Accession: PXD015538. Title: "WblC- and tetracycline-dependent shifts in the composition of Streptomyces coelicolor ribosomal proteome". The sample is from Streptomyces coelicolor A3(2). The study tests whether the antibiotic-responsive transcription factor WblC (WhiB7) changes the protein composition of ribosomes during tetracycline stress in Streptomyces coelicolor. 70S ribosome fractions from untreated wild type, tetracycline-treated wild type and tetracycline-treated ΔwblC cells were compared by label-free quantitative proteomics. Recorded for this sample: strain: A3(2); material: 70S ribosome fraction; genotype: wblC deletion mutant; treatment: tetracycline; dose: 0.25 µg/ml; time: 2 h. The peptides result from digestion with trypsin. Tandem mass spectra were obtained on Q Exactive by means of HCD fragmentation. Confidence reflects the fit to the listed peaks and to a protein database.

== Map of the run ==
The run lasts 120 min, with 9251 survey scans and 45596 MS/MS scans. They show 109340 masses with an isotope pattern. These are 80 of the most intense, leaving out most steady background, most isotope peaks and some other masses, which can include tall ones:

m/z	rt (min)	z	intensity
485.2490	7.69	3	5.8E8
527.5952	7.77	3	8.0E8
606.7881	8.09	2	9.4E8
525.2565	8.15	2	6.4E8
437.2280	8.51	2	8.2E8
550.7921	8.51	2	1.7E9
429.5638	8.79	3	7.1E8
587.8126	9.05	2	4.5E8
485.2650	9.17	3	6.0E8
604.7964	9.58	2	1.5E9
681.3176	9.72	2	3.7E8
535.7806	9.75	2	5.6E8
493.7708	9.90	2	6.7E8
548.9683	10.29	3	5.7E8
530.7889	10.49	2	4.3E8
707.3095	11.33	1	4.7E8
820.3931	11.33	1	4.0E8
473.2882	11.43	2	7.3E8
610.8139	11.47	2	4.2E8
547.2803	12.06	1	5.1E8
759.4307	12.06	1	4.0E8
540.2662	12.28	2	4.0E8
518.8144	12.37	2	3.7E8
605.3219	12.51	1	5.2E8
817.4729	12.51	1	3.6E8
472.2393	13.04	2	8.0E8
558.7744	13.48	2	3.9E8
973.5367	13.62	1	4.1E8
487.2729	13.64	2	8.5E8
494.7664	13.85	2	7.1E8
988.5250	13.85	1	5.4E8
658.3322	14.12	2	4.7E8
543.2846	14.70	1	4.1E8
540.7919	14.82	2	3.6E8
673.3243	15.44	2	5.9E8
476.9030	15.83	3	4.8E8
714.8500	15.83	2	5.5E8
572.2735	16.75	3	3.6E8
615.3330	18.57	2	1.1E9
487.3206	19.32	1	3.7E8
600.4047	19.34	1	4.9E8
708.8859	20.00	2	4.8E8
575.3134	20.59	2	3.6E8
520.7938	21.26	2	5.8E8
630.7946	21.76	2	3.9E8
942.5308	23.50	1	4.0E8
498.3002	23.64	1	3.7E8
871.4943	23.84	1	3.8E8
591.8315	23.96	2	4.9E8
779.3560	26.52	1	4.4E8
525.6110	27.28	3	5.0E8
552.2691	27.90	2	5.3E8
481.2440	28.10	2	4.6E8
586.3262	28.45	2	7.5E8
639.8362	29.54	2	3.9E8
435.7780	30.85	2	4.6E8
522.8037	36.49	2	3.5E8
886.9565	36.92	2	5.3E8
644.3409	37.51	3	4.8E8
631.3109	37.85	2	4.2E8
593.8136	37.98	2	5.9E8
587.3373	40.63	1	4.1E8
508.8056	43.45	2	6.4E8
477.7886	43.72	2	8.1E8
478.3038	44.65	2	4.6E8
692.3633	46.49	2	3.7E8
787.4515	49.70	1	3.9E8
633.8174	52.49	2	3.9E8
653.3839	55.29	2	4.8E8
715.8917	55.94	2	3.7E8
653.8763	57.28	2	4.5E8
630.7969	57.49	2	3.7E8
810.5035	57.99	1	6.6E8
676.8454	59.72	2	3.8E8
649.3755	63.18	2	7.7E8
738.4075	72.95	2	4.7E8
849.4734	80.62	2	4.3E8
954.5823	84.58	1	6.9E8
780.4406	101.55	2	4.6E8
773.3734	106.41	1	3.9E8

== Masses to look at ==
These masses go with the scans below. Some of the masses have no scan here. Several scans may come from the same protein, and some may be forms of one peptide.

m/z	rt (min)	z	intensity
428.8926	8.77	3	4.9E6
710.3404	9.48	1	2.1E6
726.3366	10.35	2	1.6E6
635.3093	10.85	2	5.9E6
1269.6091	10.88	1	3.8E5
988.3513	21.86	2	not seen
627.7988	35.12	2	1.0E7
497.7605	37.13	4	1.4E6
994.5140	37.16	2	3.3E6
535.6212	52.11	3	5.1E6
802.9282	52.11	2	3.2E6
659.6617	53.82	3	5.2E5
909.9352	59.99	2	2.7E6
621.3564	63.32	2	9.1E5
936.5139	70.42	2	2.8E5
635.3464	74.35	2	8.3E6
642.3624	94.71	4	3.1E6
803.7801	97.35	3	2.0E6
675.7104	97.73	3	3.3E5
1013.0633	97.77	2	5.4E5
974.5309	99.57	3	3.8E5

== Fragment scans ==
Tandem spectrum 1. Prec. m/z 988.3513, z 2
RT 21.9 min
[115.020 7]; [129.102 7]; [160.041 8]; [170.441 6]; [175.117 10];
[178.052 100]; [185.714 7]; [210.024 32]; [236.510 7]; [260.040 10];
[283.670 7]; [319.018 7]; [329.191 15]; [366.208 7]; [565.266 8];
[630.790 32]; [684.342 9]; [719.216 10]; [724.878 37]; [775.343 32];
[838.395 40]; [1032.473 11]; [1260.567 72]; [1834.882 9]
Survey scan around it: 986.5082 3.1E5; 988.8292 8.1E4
Assignments: none made
Best candidate: none found

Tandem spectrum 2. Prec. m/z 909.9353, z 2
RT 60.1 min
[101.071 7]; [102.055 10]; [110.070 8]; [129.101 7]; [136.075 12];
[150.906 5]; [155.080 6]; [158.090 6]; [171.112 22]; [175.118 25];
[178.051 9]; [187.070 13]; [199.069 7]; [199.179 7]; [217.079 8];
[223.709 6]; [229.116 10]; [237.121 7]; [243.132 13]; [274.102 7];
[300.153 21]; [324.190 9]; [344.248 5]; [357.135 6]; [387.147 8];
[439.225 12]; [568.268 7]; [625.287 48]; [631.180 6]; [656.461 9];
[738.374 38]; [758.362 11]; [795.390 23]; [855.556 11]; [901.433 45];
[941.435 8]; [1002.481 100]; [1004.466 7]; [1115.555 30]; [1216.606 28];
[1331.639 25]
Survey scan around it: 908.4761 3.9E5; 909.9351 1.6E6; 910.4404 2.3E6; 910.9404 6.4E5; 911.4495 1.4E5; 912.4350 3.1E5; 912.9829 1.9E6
Assignments: 102.055 immonium E, 136.075 immonium Y, 158.090 y1-NH3, 171.112 b2, 175.118 y1, 187.070 internal GE, 199.069 internal ES-H2O, 217.079 internal ES, 274.102 internal GES, 300.153 b3, 439.225 y3, 568.268 y4, 625.287 y5, 738.374 y6, 901.433 y7, 1002.481 y8, 1115.555 y9, 1216.606 y10, 1331.639 y11
Best candidate: IGESTDTITYLGEYTR
How sure: almost certain, 99%
Next best: none

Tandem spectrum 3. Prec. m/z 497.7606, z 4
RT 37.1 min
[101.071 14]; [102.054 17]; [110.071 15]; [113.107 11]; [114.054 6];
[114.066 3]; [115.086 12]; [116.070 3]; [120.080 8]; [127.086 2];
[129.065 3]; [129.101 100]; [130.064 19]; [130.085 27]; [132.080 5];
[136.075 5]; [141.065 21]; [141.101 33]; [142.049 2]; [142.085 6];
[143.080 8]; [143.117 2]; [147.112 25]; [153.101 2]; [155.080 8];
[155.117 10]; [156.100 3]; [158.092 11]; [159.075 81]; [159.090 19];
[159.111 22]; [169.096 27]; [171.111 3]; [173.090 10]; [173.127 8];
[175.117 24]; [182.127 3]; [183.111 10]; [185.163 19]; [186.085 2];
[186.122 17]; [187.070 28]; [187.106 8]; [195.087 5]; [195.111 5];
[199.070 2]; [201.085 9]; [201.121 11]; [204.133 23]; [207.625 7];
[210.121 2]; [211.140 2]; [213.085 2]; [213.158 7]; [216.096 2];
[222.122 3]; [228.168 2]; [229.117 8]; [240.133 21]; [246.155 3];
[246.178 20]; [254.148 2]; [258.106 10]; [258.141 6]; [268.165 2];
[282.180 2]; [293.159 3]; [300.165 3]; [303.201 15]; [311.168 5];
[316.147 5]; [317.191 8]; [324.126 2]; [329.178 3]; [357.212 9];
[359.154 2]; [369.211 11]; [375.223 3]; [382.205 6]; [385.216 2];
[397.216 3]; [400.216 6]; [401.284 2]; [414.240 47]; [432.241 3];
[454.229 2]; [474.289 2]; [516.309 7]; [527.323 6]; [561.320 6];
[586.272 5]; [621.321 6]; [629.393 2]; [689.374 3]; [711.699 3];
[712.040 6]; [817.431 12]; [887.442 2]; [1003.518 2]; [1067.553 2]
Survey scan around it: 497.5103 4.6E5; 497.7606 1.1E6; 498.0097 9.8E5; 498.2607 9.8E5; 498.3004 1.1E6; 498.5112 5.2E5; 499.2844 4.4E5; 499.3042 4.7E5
Assignments: 101.071 immonium Q, 102.054 immonium E, 110.071 immonium H, 158.092 y1-NH3, 159.090 immonium W, 175.117 y1, 185.163 a2, 207.625 y4(2+), 213.158 b2, 246.155 y2, 300.165 y3-NH3, 317.191 y3, 397.216 y4-NH3, 400.216 b8-H2O(2+), 414.240 y4, 527.323 y5, 817.431 b8, 887.442 y17(2+)
Best candidate: LVATTHGHEAGWAQLPAAR selected as M+2
How sure: highly likely, 90%
Next best: none

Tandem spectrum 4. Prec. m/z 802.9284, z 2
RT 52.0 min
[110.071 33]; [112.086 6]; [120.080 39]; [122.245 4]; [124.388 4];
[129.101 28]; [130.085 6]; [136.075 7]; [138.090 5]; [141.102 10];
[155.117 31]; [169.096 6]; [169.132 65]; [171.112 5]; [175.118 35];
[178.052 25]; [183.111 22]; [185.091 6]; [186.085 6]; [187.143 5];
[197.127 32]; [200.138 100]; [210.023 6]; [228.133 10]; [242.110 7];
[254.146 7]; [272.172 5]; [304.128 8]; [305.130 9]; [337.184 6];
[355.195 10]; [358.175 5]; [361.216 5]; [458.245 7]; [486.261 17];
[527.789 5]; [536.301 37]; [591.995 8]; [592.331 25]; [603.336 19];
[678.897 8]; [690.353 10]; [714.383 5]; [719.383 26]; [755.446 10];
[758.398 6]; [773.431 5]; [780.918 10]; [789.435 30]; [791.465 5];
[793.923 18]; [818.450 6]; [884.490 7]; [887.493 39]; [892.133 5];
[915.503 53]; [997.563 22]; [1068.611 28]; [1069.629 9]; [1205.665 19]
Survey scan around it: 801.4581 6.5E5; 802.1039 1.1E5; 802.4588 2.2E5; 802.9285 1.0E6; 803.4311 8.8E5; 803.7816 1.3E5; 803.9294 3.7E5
Assignments: 112.086 immonium R-NH3, 120.080 immonium F, 171.112 b2, 175.118 y1, 361.216 y3, 527.789 y9-NH3(2+), 536.301 y9(2+), 690.353 b6, 719.383 y6, 793.923 precursor-H2O(2+), 818.450 y7, 915.503 y8
Best candidate: LGFTDRPVVVC(cam)VSR
How sure: almost certain, 99%
Next best: none

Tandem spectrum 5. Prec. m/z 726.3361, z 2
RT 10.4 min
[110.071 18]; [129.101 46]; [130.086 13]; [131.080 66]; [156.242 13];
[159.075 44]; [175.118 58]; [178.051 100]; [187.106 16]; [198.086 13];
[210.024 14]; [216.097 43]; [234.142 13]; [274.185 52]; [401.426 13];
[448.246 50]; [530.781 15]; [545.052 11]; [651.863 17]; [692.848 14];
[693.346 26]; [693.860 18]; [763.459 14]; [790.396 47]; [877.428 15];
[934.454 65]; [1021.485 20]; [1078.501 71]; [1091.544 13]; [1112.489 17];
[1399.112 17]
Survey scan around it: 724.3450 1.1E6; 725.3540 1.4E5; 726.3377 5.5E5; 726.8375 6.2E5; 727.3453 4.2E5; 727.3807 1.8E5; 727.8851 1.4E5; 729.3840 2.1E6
Assignments: 131.080 a2, 159.075 b2, 175.118 y1, 198.086 b3-H2O, 216.097 b3, 448.246 y4, 790.396 y8, 877.428 y9, 934.454 y10, 1021.485 y11, 1078.501 y12
Best candidate: SAGSAGSGSGGIDTATR
How sure: almost certain, 99%
Next best: none

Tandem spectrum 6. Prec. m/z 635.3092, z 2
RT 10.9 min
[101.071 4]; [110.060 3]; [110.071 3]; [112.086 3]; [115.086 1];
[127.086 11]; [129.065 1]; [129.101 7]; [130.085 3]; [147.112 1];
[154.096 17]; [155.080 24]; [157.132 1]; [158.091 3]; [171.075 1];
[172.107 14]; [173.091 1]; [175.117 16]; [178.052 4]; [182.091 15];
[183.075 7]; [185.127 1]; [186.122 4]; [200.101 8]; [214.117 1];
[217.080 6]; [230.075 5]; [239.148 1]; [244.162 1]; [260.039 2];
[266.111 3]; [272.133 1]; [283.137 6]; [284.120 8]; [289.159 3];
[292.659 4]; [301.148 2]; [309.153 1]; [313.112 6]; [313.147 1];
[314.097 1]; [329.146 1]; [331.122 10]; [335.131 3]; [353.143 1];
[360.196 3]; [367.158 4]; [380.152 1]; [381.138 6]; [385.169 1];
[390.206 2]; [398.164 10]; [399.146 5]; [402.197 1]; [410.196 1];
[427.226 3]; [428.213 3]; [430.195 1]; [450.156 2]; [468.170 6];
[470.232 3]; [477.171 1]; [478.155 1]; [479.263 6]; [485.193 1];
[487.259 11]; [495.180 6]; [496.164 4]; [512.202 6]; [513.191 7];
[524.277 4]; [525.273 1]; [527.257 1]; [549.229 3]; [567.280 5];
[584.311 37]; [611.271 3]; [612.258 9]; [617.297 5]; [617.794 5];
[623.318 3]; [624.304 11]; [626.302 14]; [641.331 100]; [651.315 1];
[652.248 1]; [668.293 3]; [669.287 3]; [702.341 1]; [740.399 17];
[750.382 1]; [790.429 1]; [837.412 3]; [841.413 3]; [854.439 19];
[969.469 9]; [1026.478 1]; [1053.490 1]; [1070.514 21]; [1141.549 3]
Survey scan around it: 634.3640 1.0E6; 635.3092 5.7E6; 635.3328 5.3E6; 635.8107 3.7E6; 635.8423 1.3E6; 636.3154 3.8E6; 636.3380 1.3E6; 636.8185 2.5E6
Assignments: 101.071 a1, 112.086 immonium R-NH3, 127.086 internal GP-CO, 155.080 internal GP, 158.091 y1-NH3, 172.107 a2, 173.091 internal AT, 175.117 y1, 182.091 b2-H2O, 183.075 b2-NH3, 186.122 internal NV-CO, 200.101 b2, 214.117 internal NV, 217.080 internal TD, 230.075 internal DN, 272.133 y2-NH3, 283.137 b3-H2O, 284.120 b3-NH3, 289.159 y2, 301.148 b3, 313.112 internal TDN-H2O, 313.147 internal PTN, 331.122 internal TDN, 390.206 y3, 398.164 b4-H2O, 399.146 b4-NH3, 470.232 y4-NH3, 487.259 y4, 512.202 b5-H2O, 513.191 b5-NH3, 567.280 y5-NH3, 584.311 y5, 611.271 b6-H2O, 612.258 b6-NH3, 623.318 y6-H2O, 624.304 y6-NH3, 626.302 precursor-H2O(2+), 641.331 y6, 668.293 b7-H2O, 740.399 y7, 837.412 y8-NH3, 854.439 y8, 969.469 y9, 1053.490 y10-NH3, 1070.514 y10, 1141.549 y11
Best candidate: QATDNVGPPTNR
How sure: almost certain, 99%
Next best: none

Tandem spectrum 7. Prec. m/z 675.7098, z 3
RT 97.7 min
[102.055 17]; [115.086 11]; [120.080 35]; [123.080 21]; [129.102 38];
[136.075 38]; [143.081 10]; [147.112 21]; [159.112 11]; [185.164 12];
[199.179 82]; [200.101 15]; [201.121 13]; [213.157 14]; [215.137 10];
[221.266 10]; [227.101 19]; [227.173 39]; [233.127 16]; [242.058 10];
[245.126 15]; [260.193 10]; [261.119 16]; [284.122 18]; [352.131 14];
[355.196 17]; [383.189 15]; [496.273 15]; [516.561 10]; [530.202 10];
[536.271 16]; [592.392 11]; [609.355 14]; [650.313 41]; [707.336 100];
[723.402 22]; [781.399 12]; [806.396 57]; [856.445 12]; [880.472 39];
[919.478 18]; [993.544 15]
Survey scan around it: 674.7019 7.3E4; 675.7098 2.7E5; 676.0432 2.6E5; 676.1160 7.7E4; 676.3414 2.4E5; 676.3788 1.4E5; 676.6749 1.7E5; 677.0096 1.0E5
Assignments: 102.055 immonium E, 115.086 internal AA-CO, 129.102 y1-H2O, 136.075 immonium Y, 143.081 internal AA, 147.112 y1, 185.164 internal VL-CO, 199.179 a2, 213.157 internal VL, 227.101 internal EP, 227.173 b2, 284.122 internal PDA, 383.189 internal PDAV, 496.273 internal PDAVL, 536.271 y4, 609.355 internal PDAVLL, 650.313 y6, 707.336 y7, 781.399 b8, 806.396 y8, 880.472 b9, 919.478 y9, 993.544 b10
Best candidate: ILAAEPDAVLLIVGGGPYEK
How sure: almost certain, 99%
Next best: none

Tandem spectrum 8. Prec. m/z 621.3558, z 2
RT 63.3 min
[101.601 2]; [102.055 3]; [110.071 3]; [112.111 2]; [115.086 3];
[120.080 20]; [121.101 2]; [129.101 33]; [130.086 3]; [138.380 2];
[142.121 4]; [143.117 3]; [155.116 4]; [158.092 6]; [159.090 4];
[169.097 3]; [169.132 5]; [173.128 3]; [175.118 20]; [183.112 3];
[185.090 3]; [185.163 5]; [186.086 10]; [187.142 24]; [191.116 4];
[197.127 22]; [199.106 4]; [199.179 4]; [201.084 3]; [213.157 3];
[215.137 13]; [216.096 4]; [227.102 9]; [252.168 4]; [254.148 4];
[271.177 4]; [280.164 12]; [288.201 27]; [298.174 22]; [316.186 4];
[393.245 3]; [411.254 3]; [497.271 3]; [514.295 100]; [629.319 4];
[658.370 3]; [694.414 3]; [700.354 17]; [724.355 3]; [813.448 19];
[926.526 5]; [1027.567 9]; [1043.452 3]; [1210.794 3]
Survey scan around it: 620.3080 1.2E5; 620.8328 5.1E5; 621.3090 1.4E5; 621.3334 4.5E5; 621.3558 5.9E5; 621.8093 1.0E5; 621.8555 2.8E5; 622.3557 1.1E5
Assignments: 102.055 immonium E, 158.092 y1-NH3, 175.118 y1, 187.142 a2, 197.127 b2-H2O, 199.106 internal PE-CO, 215.137 b2, 227.102 internal PE, 271.177 y2-NH3, 288.201 y2, 298.174 b3-H2O, 316.186 b3, 411.254 b4-H2O, 497.271 y4-NH3, 514.295 y4, 629.319 y5, 700.354 y6, 813.448 y7, 926.526 y8, 1027.567 y9
Best candidate: ITTLLADPELR
How sure: almost certain, 99%
Next best: none

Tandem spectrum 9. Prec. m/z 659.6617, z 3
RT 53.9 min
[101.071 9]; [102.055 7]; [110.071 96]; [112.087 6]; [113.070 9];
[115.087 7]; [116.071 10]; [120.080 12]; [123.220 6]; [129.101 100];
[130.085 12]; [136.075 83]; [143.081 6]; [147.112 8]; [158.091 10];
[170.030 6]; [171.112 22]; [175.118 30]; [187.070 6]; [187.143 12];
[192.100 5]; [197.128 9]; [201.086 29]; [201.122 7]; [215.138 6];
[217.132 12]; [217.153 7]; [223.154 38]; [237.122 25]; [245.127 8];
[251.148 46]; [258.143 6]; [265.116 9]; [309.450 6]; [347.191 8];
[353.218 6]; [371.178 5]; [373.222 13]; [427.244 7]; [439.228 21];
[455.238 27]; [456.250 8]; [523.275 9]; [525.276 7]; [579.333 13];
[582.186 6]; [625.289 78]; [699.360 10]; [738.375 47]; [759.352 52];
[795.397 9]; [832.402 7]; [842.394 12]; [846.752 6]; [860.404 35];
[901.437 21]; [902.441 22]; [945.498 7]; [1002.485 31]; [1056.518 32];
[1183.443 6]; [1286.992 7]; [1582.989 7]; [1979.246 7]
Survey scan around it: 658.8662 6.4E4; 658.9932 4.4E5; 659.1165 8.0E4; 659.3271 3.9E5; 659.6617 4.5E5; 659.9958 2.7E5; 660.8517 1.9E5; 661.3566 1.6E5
Assignments: 102.055 immonium E, 112.087 immonium R-NH3, 136.075 immonium Y, 158.091 y1-NH3, 175.118 y1, 371.178 b7-H2O(2+), 439.228 y3, 456.250 b4, 525.276 b5-H2O, 625.289 y5, 738.375 y6, 759.352 b7, 842.394 b8-H2O, 860.404 b8, 901.437 y7, 902.441 y7+i, 1002.485 y8, 1056.518 b10-H2O
Best candidate: RIGESTDTITYLGEYTR selected as M+2
How sure: almost certain, 99%
Next best: none

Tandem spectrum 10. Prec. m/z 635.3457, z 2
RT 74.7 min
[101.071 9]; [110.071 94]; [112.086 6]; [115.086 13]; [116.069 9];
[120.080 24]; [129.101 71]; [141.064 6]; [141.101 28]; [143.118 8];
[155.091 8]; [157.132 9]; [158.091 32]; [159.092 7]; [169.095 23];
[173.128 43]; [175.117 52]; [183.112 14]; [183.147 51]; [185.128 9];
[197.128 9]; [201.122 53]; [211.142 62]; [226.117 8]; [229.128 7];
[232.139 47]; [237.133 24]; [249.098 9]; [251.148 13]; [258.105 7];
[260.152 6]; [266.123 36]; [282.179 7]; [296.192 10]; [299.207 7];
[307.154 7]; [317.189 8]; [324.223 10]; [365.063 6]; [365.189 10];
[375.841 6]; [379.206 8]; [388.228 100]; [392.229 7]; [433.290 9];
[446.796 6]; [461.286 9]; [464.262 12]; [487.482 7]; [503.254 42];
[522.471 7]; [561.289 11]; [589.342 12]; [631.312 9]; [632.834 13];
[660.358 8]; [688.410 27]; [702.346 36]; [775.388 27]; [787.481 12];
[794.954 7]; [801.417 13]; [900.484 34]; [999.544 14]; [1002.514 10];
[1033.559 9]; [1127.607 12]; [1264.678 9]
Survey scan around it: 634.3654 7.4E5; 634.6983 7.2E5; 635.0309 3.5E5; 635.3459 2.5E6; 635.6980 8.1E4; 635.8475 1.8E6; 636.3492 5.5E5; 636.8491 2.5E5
Assignments: 101.071 immonium Q, 112.086 immonium R-NH3, 115.086 a2, 158.091 y1-NH3, 159.092 y1-NH3+i, 175.117 y1, 232.139 y2, 631.312 y6, 801.417 y8, 900.484 y9, 999.544 y10, 1127.607 y12
Best candidate: AAGAVVAVGQVDGR
How sure: highly likely, 90%
Next best: AAGAVVVAGQVDGR (less likely, 5%)
The peaks leave doubt about the order of one residue pair.

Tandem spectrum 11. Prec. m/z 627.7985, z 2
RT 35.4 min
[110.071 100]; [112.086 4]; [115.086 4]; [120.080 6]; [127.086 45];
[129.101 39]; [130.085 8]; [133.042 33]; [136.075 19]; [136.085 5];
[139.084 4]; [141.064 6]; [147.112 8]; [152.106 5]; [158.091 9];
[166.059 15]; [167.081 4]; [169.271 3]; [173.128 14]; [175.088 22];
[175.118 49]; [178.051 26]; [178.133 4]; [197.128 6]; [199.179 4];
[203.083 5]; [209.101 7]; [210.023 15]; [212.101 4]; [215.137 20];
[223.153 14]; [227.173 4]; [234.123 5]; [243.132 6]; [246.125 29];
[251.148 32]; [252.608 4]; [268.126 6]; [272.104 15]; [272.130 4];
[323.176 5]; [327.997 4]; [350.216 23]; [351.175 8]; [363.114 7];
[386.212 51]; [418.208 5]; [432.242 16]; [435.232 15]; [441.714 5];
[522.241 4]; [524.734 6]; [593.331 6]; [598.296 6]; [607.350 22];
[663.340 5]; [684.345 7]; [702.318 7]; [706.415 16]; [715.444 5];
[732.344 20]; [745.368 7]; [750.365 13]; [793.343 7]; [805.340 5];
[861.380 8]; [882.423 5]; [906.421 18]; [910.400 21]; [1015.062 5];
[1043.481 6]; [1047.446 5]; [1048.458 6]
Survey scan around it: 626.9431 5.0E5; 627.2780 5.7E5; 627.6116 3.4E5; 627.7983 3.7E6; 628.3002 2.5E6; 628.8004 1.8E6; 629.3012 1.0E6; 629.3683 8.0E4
Assignments: none made
Best candidate: not identified

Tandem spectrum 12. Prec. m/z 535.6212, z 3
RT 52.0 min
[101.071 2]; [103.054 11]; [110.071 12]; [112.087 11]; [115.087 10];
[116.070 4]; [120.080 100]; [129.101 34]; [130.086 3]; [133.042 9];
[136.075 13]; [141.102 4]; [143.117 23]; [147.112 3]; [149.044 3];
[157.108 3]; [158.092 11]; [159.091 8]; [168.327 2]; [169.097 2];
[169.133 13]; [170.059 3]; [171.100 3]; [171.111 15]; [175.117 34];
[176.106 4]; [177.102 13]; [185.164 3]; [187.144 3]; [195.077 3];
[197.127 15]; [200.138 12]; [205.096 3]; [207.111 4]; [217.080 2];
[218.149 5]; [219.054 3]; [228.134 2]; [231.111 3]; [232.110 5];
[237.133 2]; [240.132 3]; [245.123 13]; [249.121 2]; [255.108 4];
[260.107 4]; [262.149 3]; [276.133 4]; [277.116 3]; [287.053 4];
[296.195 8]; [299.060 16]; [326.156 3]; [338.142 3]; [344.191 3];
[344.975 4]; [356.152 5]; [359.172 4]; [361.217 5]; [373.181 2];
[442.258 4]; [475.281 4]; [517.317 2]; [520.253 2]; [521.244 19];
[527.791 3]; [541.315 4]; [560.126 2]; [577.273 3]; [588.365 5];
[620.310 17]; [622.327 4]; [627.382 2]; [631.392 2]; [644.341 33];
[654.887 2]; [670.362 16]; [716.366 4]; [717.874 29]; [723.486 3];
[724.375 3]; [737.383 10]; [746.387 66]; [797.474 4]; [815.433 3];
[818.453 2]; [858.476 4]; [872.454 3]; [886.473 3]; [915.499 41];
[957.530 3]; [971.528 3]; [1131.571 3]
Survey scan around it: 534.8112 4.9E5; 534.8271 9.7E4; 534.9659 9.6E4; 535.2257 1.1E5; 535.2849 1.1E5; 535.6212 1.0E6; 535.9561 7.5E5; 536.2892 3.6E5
Same neutral mass as scan 4, in a different charge state and at about the same time. Shared peaks include that scan's b2, y1, y3, y7 and y8.
Assignments: 112.087 immonium R-NH3, 120.080 immonium F, 133.042 immonium C(cam), 143.117 a2, 157.108 y1-H2O, 158.092 y1-NH3, 169.133 internal PV-CO, 171.111 b2, 175.117 y1, 177.102 internal GF-CO, 197.127 internal PV, 205.096 internal GF, 217.080 internal TD, 231.111 internal FT-H2O, 245.123 y2-NH3, 249.121 internal FT, 262.149 y2, 296.195 internal PVV, 344.191 y3-NH3, 359.172 internal VVC(cam), 361.217 y3, 373.181 internal TDR, 521.244 y4, 527.791 y9-NH3(2+), 620.310 y5, 644.341 y11(2+), 717.874 y12(2+), 737.383 y13-H2O(2+), 746.387 y13(2+), 818.453 y7, 858.476 a8, 886.473 b8, 915.499 y8
Best candidate: LGFTDRPVVVC(cam)VSR
How sure: almost certain, 99%
Next best: none

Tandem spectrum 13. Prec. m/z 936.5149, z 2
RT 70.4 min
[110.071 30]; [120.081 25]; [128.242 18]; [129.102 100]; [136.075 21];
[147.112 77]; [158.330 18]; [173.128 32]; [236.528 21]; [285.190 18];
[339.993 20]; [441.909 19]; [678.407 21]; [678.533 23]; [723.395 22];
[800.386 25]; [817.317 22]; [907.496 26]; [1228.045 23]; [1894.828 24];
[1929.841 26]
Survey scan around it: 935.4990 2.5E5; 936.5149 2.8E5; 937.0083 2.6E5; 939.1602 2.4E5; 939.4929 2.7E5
Assignments: none made
Best candidate: no confident match

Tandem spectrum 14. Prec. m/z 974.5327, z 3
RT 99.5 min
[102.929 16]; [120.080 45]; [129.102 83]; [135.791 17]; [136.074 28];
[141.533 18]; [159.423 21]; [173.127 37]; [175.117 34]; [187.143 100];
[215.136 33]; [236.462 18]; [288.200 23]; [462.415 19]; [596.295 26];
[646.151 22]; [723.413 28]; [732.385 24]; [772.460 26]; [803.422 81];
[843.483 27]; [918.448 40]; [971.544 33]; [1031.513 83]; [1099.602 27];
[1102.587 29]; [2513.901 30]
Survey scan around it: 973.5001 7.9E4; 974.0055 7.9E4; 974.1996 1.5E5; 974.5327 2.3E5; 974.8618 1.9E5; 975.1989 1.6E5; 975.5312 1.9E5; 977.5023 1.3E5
Assignments: 175.117 y1, 187.143 a2, 215.136 b2, 288.200 y2, 732.385 y6, 803.422 y7, 918.448 y8, 1031.513 y9, 1102.587 y10
Best candidate: TIVGAVVRQPDVGGGILDAALDASDELIR selected as M+1
How sure: highly likely, 90%
Next best: none

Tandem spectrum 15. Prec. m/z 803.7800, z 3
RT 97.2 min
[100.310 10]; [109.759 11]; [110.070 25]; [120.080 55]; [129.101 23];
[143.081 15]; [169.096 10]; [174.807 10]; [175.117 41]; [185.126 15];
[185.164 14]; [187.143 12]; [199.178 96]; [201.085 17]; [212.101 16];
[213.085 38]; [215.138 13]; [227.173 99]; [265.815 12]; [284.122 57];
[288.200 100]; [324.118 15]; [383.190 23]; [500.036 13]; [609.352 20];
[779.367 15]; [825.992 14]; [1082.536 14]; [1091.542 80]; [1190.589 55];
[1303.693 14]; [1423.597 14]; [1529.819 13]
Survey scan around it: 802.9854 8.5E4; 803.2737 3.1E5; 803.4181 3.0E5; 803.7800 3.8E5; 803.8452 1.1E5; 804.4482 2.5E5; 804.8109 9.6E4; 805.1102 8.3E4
Relative to scan 7, this peptide measures about 384.21 Da heavier. Shared peaks include that scan's b2. Moved by the same mass: scan 7's y7 to 1091.542 (y10 here), y9 to 1303.693 (y12 here).
Assignments: 143.081 internal AA, 175.117 y1, 185.126 internal LA, 199.178 a2, 201.085 internal AE, 212.101 internal GGP, 213.085 internal PD, 227.173 b2, 284.122 internal PDA, 288.200 y2, 383.190 internal PDAV, 609.352 internal PDAVLL, 1091.542 y10, 1303.693 y12
Best candidate: ILAAEPDAVLLIVGGGPYEKDLR
How sure: about even, 60%
Next best: none

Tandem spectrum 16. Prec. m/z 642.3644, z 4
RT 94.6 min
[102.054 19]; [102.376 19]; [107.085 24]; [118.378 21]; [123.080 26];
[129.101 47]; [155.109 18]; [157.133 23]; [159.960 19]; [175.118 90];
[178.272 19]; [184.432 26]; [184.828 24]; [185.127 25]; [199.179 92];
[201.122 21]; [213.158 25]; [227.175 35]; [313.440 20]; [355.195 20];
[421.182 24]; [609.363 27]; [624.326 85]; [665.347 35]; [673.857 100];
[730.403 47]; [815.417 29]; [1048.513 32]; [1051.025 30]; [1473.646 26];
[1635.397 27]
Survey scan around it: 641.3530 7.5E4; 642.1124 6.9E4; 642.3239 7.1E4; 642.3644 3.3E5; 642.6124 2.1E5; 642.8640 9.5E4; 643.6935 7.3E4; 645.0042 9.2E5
Assignments: 102.054 immonium E, 157.133 internal LA-CO, 175.118 y1, 185.127 internal LA, 199.179 a2, 213.158 internal VL, 227.175 b2, 609.363 internal PDAVLL, 624.326 y11(2+), 665.347 y12-NH3(2+), 673.857 y12(2+), 730.403 y13(2+)
Best candidate: ILAAEPDAVLLIVGGGPYEKDLRR selected as M+1
How sure: about even, 60%
Next best: none

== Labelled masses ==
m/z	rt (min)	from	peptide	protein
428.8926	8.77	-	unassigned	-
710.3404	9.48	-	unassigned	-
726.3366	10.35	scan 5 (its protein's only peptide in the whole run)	SAGSAGSGSGGIDTATR	serine-type D-Ala-D-Ala carboxypeptidase (Q9KZY7) (rests on one peptide)
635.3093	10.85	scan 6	QATDNVGPPTNR	phosphatidyl-myo-inositol dimannoside synthase (Q9X7Z1)
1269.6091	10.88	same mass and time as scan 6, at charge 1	QATDNVGPPTNR	phosphatidyl-myo-inositol dimannoside synthase (Q9X7Z1)
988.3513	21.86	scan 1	unassigned	-
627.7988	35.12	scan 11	unassigned	-
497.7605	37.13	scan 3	LVATTHGHEAGWAQLPAAR selected as M+2	phosphatidyl-myo-inositol dimannoside synthase (Q9X7Z1)
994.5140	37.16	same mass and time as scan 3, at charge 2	LVATTHGHEAGWAQLPAAR selected as M+2	phosphatidyl-myo-inositol dimannoside synthase (Q9X7Z1)
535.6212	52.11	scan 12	LGFTDRPVVVC(cam)VSR	phosphatidyl-myo-inositol dimannoside synthase (Q9X7Z1)
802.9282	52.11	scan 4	LGFTDRPVVVC(cam)VSR	phosphatidyl-myo-inositol dimannoside synthase (Q9X7Z1)
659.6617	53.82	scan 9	RIGESTDTITYLGEYTR selected as M+2	phosphatidyl-myo-inositol dimannoside synthase (Q9X7Z1)
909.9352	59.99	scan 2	IGESTDTITYLGEYTR	phosphatidyl-myo-inositol dimannoside synthase (Q9X7Z1)
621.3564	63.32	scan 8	ITTLLADPELR	phosphatidyl-myo-inositol dimannoside synthase (Q9X7Z1)
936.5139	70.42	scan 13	unassigned	-
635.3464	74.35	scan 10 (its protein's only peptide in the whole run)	AAGAVVAVGQVDGR	F420H(2)-dependent biliverdin reductase (Q9XA87) (rests on one peptide)
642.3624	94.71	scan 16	ILAAEPDAVLLIVGGGPYEKDLRR selected as M+1 (uncertain)	phosphatidyl-myo-inositol dimannoside synthase (Q9X7Z1), if the peptide is right
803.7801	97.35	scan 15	ILAAEPDAVLLIVGGGPYEKDLR (uncertain)	phosphatidyl-myo-inositol dimannoside synthase (Q9X7Z1), if the peptide is right
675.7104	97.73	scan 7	ILAAEPDAVLLIVGGGPYEK	phosphatidyl-myo-inositol dimannoside synthase (Q9X7Z1)
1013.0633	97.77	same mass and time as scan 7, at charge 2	ILAAEPDAVLLIVGGGPYEK	phosphatidyl-myo-inositol dimannoside synthase (Q9X7Z1)
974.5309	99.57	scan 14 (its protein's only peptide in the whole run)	TIVGAVVRQPDVGGGILDAALDASDELIR selected as M+1	serine-type D-Ala-D-Ala carboxypeptidase (Q9KZY7) (rests on one peptide)

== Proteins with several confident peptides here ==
- Scans 2, 3, 4, 6, 7, 8, 9 and 12: 7 peptides of phosphatidyl-myo-inositol dimannoside synthase (SCO2132, Q9X7Z1). These scans cover residues 115-133, 138-154, 194-207, 224-243, 342-352 and 390-401 of its 412 residues. Scans 15 and 16 may belong here too.
- Scans 5 and 14: 2 peptides of serine-type D-Ala-D-Ala carboxypeptidase (SCO4439, Q9KZY7). These scans cover residues 9-25 and 701-729 of its 832 residues.